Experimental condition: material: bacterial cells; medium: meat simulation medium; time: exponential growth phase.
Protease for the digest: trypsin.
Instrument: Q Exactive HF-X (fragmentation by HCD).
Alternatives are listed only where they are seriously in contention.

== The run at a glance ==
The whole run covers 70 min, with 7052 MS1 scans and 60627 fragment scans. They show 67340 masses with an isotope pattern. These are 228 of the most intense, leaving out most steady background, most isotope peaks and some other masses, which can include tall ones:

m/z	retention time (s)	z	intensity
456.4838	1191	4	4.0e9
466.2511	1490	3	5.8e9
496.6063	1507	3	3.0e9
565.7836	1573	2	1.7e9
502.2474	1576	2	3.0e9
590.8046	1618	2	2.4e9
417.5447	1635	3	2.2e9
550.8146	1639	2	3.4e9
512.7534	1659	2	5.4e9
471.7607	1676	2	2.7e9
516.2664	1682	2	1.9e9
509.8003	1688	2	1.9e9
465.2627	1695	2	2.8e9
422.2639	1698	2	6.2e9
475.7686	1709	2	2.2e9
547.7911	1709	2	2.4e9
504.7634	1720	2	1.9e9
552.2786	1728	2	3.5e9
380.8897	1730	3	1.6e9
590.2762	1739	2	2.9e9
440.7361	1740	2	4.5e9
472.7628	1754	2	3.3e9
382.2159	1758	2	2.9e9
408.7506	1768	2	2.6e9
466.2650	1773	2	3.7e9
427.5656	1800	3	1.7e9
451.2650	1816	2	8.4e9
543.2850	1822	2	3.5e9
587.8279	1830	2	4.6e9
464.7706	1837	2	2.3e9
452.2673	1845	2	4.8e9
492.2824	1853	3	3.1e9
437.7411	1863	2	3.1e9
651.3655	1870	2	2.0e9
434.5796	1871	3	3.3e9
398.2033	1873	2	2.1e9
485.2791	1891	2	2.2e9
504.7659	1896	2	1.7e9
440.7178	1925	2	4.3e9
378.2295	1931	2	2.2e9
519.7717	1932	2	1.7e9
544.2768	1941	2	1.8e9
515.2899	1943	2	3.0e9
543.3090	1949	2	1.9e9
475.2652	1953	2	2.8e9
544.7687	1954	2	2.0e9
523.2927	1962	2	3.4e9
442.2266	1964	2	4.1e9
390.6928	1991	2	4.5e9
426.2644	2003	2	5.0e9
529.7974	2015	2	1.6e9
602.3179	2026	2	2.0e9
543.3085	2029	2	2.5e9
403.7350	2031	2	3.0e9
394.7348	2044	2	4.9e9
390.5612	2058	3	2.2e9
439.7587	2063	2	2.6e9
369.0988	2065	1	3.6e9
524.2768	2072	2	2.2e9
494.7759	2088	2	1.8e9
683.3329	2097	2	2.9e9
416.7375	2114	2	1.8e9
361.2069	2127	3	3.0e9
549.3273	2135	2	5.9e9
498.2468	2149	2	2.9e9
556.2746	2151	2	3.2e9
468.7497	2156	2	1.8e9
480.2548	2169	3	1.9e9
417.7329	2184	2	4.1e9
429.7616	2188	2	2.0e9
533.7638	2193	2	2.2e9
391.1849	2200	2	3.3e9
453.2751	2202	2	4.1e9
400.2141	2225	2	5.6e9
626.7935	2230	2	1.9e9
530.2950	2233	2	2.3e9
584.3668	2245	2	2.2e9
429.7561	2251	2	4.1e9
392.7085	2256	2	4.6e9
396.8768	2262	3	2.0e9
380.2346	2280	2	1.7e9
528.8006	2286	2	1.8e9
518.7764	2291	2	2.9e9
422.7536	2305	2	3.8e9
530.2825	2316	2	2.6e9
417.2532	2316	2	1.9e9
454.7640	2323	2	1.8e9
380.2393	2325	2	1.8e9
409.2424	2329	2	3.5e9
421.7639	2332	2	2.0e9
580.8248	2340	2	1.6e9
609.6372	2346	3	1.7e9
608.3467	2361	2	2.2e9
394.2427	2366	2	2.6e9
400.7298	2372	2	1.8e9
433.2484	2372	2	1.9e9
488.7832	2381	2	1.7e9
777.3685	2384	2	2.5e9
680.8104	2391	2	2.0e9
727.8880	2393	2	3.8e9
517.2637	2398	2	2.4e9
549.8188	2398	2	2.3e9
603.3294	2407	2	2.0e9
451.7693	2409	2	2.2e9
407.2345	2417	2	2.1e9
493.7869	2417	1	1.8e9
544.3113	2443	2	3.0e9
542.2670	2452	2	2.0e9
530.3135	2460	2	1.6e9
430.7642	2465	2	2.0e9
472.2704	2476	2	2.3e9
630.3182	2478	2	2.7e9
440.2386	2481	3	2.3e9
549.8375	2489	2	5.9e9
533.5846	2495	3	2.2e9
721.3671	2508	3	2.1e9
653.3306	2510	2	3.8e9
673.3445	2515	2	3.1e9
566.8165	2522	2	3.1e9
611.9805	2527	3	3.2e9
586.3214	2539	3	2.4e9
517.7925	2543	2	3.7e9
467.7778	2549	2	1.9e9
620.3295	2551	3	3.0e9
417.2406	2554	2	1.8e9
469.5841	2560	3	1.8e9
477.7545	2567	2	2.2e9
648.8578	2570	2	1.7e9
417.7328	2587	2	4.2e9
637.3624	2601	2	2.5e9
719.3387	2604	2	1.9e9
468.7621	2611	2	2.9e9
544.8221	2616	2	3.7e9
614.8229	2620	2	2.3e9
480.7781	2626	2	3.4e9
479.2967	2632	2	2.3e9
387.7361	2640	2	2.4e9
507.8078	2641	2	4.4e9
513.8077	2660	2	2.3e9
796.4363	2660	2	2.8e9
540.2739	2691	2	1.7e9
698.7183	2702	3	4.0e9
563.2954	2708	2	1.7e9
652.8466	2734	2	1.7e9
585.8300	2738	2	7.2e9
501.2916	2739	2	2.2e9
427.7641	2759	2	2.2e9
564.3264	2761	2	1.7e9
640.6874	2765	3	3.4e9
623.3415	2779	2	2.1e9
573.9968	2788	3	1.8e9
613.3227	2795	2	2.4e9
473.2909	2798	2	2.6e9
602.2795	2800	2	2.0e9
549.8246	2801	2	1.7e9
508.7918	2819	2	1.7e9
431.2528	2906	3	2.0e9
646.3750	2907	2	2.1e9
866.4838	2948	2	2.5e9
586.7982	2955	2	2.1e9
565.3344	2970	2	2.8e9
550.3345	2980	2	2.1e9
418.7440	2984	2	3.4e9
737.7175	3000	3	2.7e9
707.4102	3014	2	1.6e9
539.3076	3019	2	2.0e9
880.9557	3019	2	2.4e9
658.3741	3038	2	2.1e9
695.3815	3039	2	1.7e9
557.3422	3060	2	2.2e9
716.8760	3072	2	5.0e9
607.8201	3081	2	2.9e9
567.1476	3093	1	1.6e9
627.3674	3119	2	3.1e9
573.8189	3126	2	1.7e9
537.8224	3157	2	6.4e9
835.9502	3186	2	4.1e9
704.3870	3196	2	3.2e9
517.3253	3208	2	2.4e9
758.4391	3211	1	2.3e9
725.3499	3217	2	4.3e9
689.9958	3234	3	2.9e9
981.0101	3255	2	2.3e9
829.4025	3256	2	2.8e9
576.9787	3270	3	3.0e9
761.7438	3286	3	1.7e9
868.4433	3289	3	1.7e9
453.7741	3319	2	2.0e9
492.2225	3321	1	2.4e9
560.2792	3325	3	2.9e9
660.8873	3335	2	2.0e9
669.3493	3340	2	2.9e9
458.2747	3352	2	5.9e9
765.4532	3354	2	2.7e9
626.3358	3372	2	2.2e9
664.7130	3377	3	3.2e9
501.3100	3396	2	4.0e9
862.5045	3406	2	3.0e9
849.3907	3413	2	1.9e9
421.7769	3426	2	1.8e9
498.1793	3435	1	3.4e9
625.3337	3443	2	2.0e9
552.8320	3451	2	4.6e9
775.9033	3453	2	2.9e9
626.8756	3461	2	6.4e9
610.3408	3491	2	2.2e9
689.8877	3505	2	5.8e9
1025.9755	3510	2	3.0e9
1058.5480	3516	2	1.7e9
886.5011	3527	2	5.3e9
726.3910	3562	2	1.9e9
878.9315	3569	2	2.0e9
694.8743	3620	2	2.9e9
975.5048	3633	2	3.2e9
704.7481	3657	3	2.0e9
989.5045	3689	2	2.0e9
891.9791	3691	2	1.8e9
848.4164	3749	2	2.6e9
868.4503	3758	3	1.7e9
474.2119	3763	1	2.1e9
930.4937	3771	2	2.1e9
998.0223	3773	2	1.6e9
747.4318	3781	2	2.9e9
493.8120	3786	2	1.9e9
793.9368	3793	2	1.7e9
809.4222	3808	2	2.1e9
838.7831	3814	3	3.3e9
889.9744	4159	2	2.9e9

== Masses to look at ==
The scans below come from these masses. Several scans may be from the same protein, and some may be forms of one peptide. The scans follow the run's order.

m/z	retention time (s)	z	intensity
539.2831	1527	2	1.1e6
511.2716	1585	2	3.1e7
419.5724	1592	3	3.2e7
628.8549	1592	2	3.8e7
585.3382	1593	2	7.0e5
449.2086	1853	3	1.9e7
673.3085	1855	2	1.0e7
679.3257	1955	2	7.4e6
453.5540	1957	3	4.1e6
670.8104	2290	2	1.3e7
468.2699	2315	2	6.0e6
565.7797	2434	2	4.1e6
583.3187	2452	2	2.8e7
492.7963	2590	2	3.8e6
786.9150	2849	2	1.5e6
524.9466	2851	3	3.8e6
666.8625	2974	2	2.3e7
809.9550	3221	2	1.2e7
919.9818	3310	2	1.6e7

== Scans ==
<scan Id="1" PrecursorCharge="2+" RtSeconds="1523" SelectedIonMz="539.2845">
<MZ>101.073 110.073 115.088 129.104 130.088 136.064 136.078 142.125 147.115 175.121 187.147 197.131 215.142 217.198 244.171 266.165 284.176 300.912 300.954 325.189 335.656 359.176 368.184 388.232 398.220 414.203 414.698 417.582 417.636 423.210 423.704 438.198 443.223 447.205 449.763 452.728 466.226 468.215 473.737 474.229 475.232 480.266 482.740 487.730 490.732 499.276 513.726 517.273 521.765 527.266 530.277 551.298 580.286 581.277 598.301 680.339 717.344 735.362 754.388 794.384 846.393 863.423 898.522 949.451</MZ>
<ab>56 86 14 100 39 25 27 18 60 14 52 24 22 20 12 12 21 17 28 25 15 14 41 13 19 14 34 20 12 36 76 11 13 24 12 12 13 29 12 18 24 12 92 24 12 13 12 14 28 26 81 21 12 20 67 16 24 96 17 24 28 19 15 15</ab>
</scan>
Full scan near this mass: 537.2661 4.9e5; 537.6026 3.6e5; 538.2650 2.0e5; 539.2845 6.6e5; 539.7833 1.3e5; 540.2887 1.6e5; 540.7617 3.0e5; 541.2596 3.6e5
Leading candidate: unknown

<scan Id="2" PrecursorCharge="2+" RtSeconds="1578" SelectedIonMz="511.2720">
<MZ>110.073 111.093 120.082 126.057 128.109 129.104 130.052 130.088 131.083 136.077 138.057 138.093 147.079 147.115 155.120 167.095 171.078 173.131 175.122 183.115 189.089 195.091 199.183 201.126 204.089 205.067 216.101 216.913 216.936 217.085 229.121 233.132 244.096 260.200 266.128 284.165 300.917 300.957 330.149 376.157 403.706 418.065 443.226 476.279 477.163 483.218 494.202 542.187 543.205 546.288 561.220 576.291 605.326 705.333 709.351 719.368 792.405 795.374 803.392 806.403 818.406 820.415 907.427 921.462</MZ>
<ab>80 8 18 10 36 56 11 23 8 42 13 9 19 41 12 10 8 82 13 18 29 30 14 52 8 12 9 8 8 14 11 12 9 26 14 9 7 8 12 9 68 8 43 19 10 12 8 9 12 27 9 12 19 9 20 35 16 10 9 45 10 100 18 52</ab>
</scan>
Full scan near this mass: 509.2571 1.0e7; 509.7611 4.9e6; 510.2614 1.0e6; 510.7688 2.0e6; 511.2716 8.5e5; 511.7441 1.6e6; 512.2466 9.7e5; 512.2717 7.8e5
Leading candidate: VTTNESEIK at M+1 (0.99)
Peak annotations: 129.104 y1-H2O, 130.088 y1-NH3, 147.115 y1, 173.131 a2, 183.115 b2-H2O, 201.126 b2, 260.200 y2, 284.165 b3-H2O, 476.279 y4, 605.326 y5, 719.368 y6, 803.392 y7-NH3, 820.415 y7, 921.462 y8

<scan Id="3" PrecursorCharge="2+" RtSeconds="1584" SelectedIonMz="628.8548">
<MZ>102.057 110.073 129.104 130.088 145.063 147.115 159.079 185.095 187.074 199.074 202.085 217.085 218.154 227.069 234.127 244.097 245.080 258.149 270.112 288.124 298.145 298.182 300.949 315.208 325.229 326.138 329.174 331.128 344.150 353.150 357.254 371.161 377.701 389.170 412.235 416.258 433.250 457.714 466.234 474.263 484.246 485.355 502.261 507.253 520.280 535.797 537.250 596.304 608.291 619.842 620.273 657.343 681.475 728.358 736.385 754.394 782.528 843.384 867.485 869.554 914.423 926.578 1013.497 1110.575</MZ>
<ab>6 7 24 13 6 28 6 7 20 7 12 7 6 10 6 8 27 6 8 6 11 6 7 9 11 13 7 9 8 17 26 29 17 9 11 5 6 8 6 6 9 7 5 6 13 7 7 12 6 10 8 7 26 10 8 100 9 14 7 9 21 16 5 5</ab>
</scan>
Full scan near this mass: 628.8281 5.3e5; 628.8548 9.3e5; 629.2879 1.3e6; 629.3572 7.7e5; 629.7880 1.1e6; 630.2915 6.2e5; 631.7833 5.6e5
Leading candidate: SGGEGSTPVKPIK (0.99)
Peak annotations: 102.057 E immonium, 129.104 y1-H2O, 130.088 y1-NH3, 145.063 b2, 147.115 y1, 202.085 b3, 244.097 int GGE, 298.182 int TPV, 325.229 int PVK, 331.128 b4, 357.254 y3, 485.355 y4, 619.842 parent-H2O 2+, 681.475 y6, 782.528 y7, 869.554 y8, 926.578 y9

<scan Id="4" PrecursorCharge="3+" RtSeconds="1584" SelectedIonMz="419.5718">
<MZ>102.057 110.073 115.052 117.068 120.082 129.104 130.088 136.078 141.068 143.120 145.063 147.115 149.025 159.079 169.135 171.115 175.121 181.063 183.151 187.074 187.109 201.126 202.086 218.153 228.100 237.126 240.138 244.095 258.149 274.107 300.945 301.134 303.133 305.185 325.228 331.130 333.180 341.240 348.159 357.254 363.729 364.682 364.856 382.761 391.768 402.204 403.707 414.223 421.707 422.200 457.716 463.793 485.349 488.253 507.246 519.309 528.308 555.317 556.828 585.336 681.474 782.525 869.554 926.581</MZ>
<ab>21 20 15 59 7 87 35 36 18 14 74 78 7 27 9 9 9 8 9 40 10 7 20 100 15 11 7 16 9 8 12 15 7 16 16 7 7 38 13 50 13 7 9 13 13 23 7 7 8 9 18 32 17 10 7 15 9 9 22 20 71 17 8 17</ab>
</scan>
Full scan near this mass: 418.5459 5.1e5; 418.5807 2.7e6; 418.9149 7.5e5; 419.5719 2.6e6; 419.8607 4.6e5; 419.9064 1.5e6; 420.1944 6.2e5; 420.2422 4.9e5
Same neutral mass as scan 3, at another charge and at about the same time. Recurring here: scan 3's b4, y1, y3, y4, y6, y7, y8 and y9.
Leading candidate: SGGEGSTPVKPIK (0.99)
Peak annotations: 102.057 E immonium, 115.052 int GG, 117.068 a2, 129.104 y1-H2O, 130.088 y1-NH3, 145.063 b2, 147.115 y1, 159.079 int GE-CO, 187.074 int GE, 202.086 b3, 244.095 int GGE, 274.107 int EGS, 303.133 a4, 325.228 int PVK, 331.130 b4, 341.240 y6 2+, 357.254 y3, 382.761 y7-H2O 2+, 391.768 y7 2+, 463.793 y9 2+, 485.349 y4, 519.309 y10-H2O 2+, 528.308 y10 2+, 556.828 y11 2+, 585.336 y12 2+, 681.474 y6, 782.525 y7, 869.554 y8, 926.581 y9

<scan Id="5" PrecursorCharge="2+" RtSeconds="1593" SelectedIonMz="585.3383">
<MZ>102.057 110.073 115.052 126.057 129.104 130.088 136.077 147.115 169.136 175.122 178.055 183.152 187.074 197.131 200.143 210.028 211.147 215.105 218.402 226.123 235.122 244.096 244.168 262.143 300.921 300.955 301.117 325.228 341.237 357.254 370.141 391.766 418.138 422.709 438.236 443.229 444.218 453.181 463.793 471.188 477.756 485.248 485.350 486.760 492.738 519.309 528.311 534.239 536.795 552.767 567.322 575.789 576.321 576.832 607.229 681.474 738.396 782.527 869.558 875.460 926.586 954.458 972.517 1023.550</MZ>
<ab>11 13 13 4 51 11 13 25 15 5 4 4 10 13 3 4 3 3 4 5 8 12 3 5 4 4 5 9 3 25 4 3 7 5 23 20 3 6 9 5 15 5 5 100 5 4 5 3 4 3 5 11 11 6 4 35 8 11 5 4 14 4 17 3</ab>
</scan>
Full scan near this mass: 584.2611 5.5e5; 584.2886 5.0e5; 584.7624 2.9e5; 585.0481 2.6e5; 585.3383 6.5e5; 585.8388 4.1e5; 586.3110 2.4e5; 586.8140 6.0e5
Against scan 4, this peptide measures about 87.03 Da lighter. The two peak together, so the shorter may have broken off the longer in the ion source. The peaks in common include that scan's y6, y6 2+, y7, y7 2+, y8, y9, y9 2+ and y10 2+. Shifted by that mass: that scan's b3 to 115.052 (b2 here), b4 to 244.096 (b3 here).
Leading candidate: GGEGSTPVKPIK (0.99)
Peak annotations: 102.057 E immonium, 115.052 b2, 129.104 y1-H2O, 130.088 y1-NH3, 147.115 y1, 244.096 b3, 301.117 b4, 325.228 int PVK, 341.237 y6 2+, 357.254 y3, 370.141 b5-H2O, 391.766 y7 2+, 463.793 y9 2+, 471.188 b6-H2O, 485.350 y4, 519.309 y10-H2O 2+, 528.311 y10 2+, 681.474 y6, 782.527 y7, 869.558 y8, 926.586 y9, 1023.550 b11

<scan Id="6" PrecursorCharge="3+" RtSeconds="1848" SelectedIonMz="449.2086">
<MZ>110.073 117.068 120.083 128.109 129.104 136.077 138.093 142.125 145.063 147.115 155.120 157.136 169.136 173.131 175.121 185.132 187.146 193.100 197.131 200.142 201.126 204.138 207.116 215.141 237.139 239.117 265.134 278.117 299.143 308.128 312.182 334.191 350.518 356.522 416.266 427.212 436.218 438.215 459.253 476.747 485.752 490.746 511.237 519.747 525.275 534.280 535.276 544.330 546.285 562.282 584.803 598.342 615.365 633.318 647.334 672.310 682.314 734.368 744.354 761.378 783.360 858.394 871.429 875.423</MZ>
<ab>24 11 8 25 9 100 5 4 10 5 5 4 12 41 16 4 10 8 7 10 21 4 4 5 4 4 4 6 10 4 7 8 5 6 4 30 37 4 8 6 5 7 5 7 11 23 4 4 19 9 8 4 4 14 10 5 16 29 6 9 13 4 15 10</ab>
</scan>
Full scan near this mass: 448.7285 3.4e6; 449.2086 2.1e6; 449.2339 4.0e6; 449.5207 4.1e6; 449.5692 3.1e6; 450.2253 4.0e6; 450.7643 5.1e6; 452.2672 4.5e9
Leading candidate: SGYYNNTSFHR (0.99)
Peak annotations: 110.073 H immonium, 117.068 a2, 120.083 F immonium, 136.077 Y immonium, 145.063 b2, 175.121 y1, 265.134 y4-NH3 2+, 308.128 b3, 312.182 y2, 438.215 y7 2+, 459.253 y3, 511.237 y8-NH3 2+, 519.747 y8 2+, 546.285 y4, 647.334 y5, 744.354 y6-NH3, 761.378 y6, 858.394 y7-NH3, 875.423 y7

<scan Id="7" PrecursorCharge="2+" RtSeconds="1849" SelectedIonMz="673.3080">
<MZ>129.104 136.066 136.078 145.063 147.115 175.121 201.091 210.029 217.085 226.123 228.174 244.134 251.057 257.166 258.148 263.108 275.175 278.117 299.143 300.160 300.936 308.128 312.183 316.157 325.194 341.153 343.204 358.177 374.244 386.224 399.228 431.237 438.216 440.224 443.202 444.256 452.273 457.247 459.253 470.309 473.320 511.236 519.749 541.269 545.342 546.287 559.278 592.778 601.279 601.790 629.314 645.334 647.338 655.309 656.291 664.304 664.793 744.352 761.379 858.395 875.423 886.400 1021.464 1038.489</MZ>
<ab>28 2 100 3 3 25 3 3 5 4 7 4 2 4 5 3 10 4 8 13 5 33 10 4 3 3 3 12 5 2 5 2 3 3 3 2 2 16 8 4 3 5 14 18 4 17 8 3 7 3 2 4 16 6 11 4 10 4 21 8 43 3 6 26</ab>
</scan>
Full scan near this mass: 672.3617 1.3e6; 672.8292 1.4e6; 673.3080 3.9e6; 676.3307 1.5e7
The same neutral mass as scan 6, at another charge and at about the same time. Shared peaks include that scan's y2, y3, y4, y5, y6, y7, y7 2+ and y8 2+.
Leading candidate: SGYYNNTSFHR (0.99)
Peak annotations: 136.078 Y immonium, 145.063 b2, 175.121 y1, 278.117 int YN, 308.128 b3, 312.183 y2, 438.216 y7 2+, 459.253 y3, 511.236 y8-NH3 2+, 519.749 y8 2+, 546.287 y4, 601.279 y9 2+, 647.338 y5, 664.304 parent-H2O 2+, 664.793 parent-NH3 2+, 744.352 y6-NH3, 761.379 y6, 858.395 y7-NH3, 875.423 y7, 1021.464 y8-NH3, 1038.489 y8

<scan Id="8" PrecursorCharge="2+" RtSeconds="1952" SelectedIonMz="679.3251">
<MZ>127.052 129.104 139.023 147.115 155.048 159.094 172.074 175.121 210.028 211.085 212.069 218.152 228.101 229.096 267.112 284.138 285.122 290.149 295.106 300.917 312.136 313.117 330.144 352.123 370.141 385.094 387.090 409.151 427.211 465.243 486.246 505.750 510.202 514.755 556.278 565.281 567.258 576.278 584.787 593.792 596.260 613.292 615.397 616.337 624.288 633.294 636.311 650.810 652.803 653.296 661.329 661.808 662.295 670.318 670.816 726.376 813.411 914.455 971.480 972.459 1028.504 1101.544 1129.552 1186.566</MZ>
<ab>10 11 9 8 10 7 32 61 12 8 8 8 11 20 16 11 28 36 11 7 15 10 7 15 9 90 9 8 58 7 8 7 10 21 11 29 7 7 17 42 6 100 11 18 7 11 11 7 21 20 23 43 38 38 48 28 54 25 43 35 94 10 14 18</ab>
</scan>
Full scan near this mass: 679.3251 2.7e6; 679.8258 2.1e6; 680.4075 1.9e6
Leading candidate: GNGTGGTSIWHDR (0.99)
Peak annotations: 155.048 b2-NH3, 159.094 W immonium, 172.074 b2, 175.121 y1, 211.085 b3-H2O, 212.069 b3-NH3, 229.096 b3, 290.149 y2, 312.136 b4-H2O, 313.117 b4-NH3, 330.144 b4, 370.141 b5-NH3, 427.211 y3, 486.246 y8 2+, 505.750 y9-H2O 2+, 514.755 y9 2+, 556.278 y10-H2O 2+, 565.281 y10 2+, 584.787 y11-H2O 2+, 593.792 y11 2+, 596.260 y4-NH3, 613.292 y4, 650.810 y12 2+, 670.318 parent-H2O 2+, 670.816 parent-NH3 2+, 726.376 y5, 813.411 y6, 914.455 y7, 971.480 y8, 1028.504 y9, 1129.552 y10, 1186.566 y11

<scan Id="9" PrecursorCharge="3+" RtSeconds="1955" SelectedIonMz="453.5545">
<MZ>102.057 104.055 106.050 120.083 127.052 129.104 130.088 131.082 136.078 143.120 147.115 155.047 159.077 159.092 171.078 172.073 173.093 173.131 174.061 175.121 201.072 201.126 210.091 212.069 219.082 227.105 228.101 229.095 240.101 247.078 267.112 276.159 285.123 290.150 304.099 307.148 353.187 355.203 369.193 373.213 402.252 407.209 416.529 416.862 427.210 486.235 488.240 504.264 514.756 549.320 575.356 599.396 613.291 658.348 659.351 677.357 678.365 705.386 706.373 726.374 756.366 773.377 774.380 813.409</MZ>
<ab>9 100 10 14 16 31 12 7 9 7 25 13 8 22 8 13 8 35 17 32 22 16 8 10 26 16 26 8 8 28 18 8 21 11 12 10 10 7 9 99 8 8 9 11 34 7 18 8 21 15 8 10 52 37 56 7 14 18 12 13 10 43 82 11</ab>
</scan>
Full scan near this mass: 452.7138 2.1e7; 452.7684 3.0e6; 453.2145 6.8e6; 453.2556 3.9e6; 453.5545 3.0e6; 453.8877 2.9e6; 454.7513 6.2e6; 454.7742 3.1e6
Leading candidate: GNGTGGTSIWHDR at M+1 (0.99)
Peak annotations: 155.047 b2-NH3, 159.092 W immonium, 172.073 b2, 175.121 y1, 212.069 b3-NH3, 229.095 b3, 290.150 y2, 307.148 y4 2+, 407.209 y6 2+, 427.210 y3, 514.756 y9 2+, 613.291 y4, 726.374 y5, 813.409 y6

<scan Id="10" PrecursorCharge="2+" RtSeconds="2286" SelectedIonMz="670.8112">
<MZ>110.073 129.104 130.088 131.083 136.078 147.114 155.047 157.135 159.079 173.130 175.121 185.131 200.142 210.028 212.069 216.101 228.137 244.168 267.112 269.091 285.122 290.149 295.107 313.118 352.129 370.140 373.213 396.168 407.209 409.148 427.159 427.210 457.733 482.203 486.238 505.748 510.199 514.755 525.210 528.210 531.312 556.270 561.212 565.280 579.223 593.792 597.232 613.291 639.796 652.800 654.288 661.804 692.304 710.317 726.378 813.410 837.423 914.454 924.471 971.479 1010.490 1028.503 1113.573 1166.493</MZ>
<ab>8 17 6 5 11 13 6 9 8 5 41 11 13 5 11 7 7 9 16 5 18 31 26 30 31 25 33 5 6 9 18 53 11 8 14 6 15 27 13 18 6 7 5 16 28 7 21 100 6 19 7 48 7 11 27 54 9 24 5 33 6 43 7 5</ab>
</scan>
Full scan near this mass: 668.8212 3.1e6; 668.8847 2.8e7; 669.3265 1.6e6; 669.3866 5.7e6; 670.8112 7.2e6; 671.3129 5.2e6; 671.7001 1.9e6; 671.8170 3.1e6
Against scan 8, this peptide measures about 17.03 Da lighter. Recurring here: scan 8's y5, y6, y7, y8, y9, y9 2+, y10 2+ and y11 2+. Shifted by that mass: scan 8's b2 to 155.047, b3 to 212.069, b4 to 313.118.
Leading candidate: GN[Ammonia-loss]GTGGTSIWHDR (0.75)
Peak annotations: 110.073 H immonium, 131.083 int GT-CO, 155.047 b2, 159.079 int GT, 175.121 y1, 212.069 b3, 216.101 int GTG, 285.122 a4, 290.149 y2, 295.107 b4-H2O, 313.118 b4, 352.129 b5-H2O, 370.140 b5, 407.209 y6 2+, 409.148 b6-H2O, 427.159 b6, 427.210 y3, 457.733 y7 2+, 505.748 y9-H2O 2+, 510.199 b7-H2O, 514.755 y9 2+, 528.210 b7, 556.270 y10-H2O 2+, 565.280 y10 2+, 593.792 y11 2+, 597.232 b8-H2O, 613.291 y4, 661.804 parent-H2O 2+, 710.317 b9-H2O, 726.378 y5, 813.410 y6, 914.454 y7, 971.479 y8, 1010.490 y9-H2O, 1028.503 y9, 1166.493 b12

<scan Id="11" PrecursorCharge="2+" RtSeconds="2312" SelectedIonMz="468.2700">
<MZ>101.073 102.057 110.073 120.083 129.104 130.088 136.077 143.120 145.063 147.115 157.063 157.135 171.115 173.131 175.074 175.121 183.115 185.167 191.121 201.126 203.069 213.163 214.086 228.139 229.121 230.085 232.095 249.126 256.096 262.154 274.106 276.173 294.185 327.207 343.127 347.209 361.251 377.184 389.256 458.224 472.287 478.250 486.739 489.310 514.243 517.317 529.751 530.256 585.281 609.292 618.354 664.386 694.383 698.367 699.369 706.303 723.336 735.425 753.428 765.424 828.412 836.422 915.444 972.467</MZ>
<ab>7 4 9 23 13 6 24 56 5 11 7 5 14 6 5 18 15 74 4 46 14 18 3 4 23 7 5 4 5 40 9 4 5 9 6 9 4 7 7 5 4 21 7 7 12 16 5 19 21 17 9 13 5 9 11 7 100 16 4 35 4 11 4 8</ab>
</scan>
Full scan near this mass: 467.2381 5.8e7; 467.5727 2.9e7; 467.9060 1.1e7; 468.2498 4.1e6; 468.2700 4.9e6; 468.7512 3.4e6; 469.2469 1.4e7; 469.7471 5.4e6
Leading candidate: AVFEQTLK (0.99)
Peak annotations: 101.073 Q immonium, 102.057 E immonium, 120.083 F immonium, 129.104 y1-H2O, 130.088 y1-NH3, 143.120 a2, 147.115 y1, 171.115 b2, 361.251 y3, 472.287 y4-NH3, 489.310 y4, 618.354 y5, 765.424 y6
Probably co-isolated: LDISGSELAHDSR, charge 3, m/z 467.24; its peaks: 175.121 y1, 229.121 b2, 262.154 y2, 377.184 y3, 514.243 y4, 585.281 y5, 698.367 y6

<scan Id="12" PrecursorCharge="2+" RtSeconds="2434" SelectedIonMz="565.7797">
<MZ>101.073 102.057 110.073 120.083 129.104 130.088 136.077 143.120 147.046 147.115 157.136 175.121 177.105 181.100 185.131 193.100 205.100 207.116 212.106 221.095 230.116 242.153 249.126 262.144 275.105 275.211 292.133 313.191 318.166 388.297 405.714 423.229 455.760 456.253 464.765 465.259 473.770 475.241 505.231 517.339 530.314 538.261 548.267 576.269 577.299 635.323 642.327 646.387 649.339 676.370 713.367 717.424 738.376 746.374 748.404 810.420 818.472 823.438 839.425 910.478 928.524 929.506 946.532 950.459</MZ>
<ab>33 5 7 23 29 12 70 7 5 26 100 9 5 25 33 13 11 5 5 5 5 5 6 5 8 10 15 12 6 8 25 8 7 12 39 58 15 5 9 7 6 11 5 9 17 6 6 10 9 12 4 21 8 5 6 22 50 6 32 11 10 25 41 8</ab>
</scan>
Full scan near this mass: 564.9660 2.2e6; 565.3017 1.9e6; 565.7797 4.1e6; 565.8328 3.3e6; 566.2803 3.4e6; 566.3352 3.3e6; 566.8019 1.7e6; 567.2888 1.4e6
Leading candidate: YQTSIDFEK (0.90); YQTSLDFEK (0.10)
These differ only by I and L, which have the same mass.
Peak annotations for the leading candidate: 101.073 Q immonium, 102.057 E immonium, 120.083 F immonium, 129.104 y1-H2O, 130.088 y1-NH3, 136.077 Y immonium, 147.115 y1, 275.105 b2-NH3, 292.133 b2, 423.229 y3, 475.241 y8-H2O 2+, 538.261 y4, 576.269 b5-NH3, 738.376 y6, 839.425 y7, 950.459 y8-NH3
Probably co-isolated: YRIDTVQAGLAGADDK, charge 3, m/z 564.96; its peaks: 262.144 y2, 505.231 y5, 649.339 b5, 746.374 y8, 748.404 b6

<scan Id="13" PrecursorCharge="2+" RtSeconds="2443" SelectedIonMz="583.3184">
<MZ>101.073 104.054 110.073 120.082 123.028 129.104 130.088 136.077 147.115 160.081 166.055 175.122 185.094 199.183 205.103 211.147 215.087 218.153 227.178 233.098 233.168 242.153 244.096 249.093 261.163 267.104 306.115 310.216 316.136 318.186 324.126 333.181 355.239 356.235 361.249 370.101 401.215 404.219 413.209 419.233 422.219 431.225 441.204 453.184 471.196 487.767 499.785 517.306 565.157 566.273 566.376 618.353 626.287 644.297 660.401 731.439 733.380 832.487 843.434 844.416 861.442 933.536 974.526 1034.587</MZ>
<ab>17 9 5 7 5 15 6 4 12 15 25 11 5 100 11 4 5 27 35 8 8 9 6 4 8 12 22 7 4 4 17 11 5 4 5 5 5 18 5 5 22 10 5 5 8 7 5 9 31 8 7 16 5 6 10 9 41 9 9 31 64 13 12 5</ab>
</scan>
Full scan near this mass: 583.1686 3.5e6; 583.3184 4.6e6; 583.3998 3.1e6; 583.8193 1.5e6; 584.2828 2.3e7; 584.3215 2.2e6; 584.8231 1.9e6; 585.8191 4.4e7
Leading candidate: MTTTAGEITLK (0.90)
Peak annotations: 104.054 M immonium, 129.104 y1-H2O, 130.088 y1-NH3, 147.115 y1, 205.103 a2, 215.087 b2-H2O, 233.098 b2, 316.136 b3-H2O, 361.249 y3, 660.401 y6, 731.439 y7, 832.487 y8, 933.536 y9, 1034.587 y10

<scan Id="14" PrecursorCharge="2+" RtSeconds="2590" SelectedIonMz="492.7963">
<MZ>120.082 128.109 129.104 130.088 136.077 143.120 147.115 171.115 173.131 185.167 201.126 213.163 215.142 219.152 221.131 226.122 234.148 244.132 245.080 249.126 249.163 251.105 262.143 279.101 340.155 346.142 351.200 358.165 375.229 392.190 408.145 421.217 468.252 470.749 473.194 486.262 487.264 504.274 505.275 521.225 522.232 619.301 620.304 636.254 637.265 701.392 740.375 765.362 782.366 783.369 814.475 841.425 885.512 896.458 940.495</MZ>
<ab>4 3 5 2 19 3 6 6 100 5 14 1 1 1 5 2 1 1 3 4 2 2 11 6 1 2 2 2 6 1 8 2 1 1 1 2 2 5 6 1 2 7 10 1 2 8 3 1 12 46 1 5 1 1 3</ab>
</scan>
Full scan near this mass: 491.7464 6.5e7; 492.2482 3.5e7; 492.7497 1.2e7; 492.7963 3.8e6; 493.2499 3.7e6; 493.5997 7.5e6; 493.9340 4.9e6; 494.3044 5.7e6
Leading candidate: VALPQLESK (0.90)
Peak annotations: 129.104 y1-H2O, 130.088 y1-NH3, 143.120 a2, 147.115 y1, 171.115 b2, 234.148 y2, 351.200 y6 2+, 701.392 y6, 814.475 y7, 885.512 y8
Probably co-isolated: SLYDELDK, charge 2, m/z 491.75; its peaks: 201.126 b2, 262.143 y2, 375.229 y3, 504.274 y4, 619.301 y5, 782.366 y6

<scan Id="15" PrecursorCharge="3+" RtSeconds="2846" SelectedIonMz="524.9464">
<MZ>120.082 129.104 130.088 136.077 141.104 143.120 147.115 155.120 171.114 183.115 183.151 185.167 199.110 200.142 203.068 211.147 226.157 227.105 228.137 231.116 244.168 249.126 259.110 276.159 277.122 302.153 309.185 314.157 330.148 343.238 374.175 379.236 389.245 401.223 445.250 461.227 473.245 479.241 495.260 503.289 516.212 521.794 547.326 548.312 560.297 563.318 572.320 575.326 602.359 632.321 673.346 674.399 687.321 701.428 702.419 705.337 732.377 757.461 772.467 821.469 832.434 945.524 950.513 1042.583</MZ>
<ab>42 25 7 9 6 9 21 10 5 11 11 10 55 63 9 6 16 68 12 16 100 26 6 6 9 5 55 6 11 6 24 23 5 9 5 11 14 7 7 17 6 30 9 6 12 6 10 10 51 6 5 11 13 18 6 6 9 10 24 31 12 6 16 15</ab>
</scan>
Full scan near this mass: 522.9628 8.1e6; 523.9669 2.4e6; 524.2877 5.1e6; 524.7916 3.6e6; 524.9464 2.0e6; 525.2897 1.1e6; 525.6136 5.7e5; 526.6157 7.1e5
Leading candidate: NISDTPLSLHFSNK (0.99)
Peak annotations: 120.082 F immonium, 129.104 y1-H2O, 130.088 y1-NH3, 147.115 y1, 200.142 a2, 228.137 b2, 495.260 y4, 521.794 y9 2+, 563.318 y10-H2O 2+, 572.320 y10 2+, 632.321 y5, 673.346 y12 2+, 705.337 b13-NH3 2+, 832.434 y7, 945.524 y8, 1042.583 y9
Probably co-isolated: EFAVVNLEK, charge 2, m/z 524.79; its peaks: 276.159 y2, 277.122 b2, 389.245 y3, 503.289 y4, 602.359 y5, 701.428 y6, 772.467 y7

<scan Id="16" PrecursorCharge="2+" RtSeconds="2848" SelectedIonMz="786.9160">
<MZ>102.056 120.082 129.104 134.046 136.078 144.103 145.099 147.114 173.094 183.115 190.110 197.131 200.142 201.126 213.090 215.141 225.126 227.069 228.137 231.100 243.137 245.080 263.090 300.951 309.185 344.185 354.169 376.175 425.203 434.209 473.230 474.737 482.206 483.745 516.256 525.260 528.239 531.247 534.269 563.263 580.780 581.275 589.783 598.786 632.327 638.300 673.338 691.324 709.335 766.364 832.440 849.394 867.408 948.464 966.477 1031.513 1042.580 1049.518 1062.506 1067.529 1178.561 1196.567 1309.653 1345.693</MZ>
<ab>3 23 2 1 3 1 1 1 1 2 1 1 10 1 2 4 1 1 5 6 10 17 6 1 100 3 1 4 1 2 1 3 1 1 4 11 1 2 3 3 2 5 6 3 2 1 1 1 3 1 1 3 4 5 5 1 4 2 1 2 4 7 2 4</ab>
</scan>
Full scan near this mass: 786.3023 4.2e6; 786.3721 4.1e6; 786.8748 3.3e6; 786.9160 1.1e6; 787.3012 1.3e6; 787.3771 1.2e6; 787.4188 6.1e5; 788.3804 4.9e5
Same neutral mass as scan 15, in a different charge state and at about the same time. Recurring here: scan 15's b2, y1, y5, y7 and y9.
Leading candidate: NISDTPLSLHFSNK (0.90)
Peak annotations: 120.082 F immonium, 129.104 y1-H2O, 147.114 y1, 200.142 a2, 228.137 b2, 531.247 b5, 632.327 y5, 832.440 y7, 1042.580 y9, 1345.693 y12
Probably co-isolated: EGGHTVGAGTVTEIED, charge 2, m/z 786.37; its peaks: 134.046 y1, 263.090 y2, 376.175 y3, 482.206 b5, 581.275 b6, 638.300 b7, 709.335 b8, 867.408 b10, 966.477 b11, 1067.529 b12, 1196.567 b13, 1309.653 b14

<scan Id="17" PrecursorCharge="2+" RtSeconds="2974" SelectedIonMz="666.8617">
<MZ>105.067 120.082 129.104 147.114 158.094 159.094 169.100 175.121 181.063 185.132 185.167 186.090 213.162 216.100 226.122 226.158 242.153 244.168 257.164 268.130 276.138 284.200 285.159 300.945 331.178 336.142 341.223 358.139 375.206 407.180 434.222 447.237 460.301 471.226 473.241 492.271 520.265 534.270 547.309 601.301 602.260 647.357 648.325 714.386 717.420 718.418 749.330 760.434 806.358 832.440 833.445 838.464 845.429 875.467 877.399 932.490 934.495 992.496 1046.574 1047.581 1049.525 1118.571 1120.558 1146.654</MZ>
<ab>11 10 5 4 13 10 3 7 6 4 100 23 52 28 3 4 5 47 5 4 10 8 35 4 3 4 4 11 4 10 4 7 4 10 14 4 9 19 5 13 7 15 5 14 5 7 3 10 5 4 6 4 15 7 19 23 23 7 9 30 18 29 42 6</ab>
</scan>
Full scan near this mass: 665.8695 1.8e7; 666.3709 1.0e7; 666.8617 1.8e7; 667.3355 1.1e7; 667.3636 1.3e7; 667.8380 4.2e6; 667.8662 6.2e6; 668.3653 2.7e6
Leading candidate: VIAGFMIQGGDPK (0.99)
Peak annotations: 120.082 F immonium, 129.104 y1-H2O, 147.114 y1, 158.094 int QG-CO, 185.132 int IA, 185.167 a2, 186.090 int QG, 213.162 b2, 226.158 y2-H2O, 242.153 int IQ, 244.168 y2, 276.138 int AGF, 284.200 b3, 336.142 int GFM, 341.223 b4, 358.139 int QGGD, 407.180 int AGFM, 473.241 y5, 520.265 int FMIQ, 601.301 y6, 714.386 y7, 845.429 y8, 992.496 y9, 1049.525 y10, 1120.558 y11

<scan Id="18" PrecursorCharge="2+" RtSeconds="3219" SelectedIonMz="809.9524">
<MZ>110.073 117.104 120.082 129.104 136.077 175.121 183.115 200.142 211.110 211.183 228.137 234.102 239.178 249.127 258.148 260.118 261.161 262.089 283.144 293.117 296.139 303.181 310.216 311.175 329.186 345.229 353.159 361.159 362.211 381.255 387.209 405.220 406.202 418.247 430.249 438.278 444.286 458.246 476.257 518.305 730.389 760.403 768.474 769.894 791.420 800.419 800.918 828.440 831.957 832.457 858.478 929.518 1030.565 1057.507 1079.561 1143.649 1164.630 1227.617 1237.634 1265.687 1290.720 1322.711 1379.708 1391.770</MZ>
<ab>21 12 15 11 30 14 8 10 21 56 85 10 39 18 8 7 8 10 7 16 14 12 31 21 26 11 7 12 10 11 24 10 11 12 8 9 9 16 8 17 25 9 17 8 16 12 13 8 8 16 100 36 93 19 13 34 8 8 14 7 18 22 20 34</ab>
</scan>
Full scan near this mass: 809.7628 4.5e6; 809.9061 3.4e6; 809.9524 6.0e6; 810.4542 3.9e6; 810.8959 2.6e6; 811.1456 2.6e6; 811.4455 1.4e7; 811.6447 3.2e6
Leading candidate: VQTFITAPTLSDVAR (0.99)
Peak annotations: 120.082 F immonium, 175.121 y1, 200.142 a2, 211.110 b2-NH3, 228.137 b2, 249.127 int TF, 261.161 int FI, 311.175 b3-H2O, 329.186 b3, 345.229 y3, 362.211 int TFI, 458.246 b4-H2O, 476.257 b4, 858.478 b8, 929.518 y9, 1030.565 y10, 1143.649 y11, 1290.720 y12, 1391.770 y13

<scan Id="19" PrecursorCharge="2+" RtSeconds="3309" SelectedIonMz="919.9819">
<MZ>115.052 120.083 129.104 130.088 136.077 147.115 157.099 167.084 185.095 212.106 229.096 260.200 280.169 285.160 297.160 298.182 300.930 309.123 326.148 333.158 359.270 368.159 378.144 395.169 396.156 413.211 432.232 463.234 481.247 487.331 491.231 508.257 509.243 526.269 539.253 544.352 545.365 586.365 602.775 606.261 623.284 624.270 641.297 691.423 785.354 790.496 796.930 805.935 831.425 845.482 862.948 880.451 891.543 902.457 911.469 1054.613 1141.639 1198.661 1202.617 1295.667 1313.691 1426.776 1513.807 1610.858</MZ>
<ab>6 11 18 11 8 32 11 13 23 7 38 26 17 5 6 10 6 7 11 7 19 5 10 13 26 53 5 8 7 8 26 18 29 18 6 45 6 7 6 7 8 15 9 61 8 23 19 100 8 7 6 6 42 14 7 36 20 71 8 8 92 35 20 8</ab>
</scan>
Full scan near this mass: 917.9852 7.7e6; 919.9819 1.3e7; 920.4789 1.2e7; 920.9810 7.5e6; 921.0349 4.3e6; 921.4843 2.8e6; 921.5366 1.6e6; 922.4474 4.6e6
Leading candidate: GGNPSLDGSYTVFGQVIK (0.99)
Peak annotations: 115.052 b2, 120.083 F immonium, 129.104 y1-H2O, 130.088 y1-NH3, 136.077 Y immonium, 147.115 y1, 157.099 int PS-CO, 167.084 int PS-H2O, 185.095 int PS, 212.106 int NP, 229.096 b3, 260.200 y2, 280.169 int PSL-H2O, 285.160 int GQV, 298.182 int PSL, 309.123 b4-NH3, 326.148 b4, 333.158 int FGQ, 359.270 y3, 395.169 b5-H2O, 396.156 b5-NH3, 413.211 int PSLD, 432.232 int VFGQ, 487.331 y4, 508.257 b6-H2O, 509.243 b6-NH3, 526.269 b6, 544.352 y5, 623.284 b7-H2O, 624.270 b7-NH3, 641.297 b7, 691.423 y6, 785.354 b9, 790.496 y7, 796.930 y15-H2O 2+, 805.935 y15 2+, 891.543 y8, 911.469 parent-NH3 2+, 1054.613 y9, 1141.639 y10, 1198.661 y11, 1313.691 y12, 1426.776 y13, 1513.807 y14, 1610.858 y15

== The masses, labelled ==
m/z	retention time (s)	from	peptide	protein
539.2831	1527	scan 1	no label	-
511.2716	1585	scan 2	VTTNESEIK at M+1	Peptidyl-prolyl cis-trans isomerase (A0ABS7V4V5)
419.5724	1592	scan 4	SGGEGSTPVKPIK	Peptidyl-prolyl cis-trans isomerase (A0ABS7V4V5)
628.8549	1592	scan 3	SGGEGSTPVKPIK	Peptidyl-prolyl cis-trans isomerase (A0ABS7V4V5)
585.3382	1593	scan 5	GGEGSTPVKPIK	Peptidyl-prolyl cis-trans isomerase (A0ABS7V4V5)
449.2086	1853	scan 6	SGYYNNTSFHR	Peptidyl-prolyl cis-trans isomerase (A0ABS7V4V5)
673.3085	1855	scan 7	SGYYNNTSFHR	Peptidyl-prolyl cis-trans isomerase (A0ABS7V4V5)
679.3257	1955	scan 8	GNGTGGTSIWHDR	Peptidyl-prolyl cis-trans isomerase (A0ABS7V4V5)
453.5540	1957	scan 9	GNGTGGTSIWHDR at M+1	Peptidyl-prolyl cis-trans isomerase (A0ABS7V4V5)
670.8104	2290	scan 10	GN[Ammonia-loss]GTGGTSIWHDR (uncertain)	Peptidyl-prolyl cis-trans isomerase (A0ABS7V4V5), if the peptide is right
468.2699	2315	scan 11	AVFEQTLK	recF
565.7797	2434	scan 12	YQTSIDFEK	recF
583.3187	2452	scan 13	MTTTAGEITLK	Peptidyl-prolyl cis-trans isomerase (A0ABS7V4V5)
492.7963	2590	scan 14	VALPQLESK	Peptidyl-prolyl cis-trans isomerase (A0ABS7V4V5)
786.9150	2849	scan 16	NISDTPLSLHFSNK	recF
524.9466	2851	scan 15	NISDTPLSLHFSNK	recF
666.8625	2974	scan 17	VIAGFMIQGGDPK	Peptidyl-prolyl cis-trans isomerase (A0ABS7V4V5)
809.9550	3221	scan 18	VQTFITAPTLSDVAR	recF
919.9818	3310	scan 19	GGNPSLDGSYTVFGQVIK	Peptidyl-prolyl cis-trans isomerase (A0ABS7V4V5)

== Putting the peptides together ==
- Scans 2, 3, 4, 5, 6, 7, 8, 9, 13, 14, 17 and 19: 9 peptides of Peptidyl-prolyl cis-trans isomerase (KIJ07_08535, A0ABS7V4V5). These scans cover residues 57-85, 104-140, 208-225 and 240-252 of its 263 residues. Scan 10 may belong here too.
- Scans 11, 12, 15, 16 and 18: 4 peptides of DNA replication and repair protein RecF (recF, A0AB35FZG3). These scans cover residues 77-90, 225-233, 242-249 and 338-352 of its 375 residues.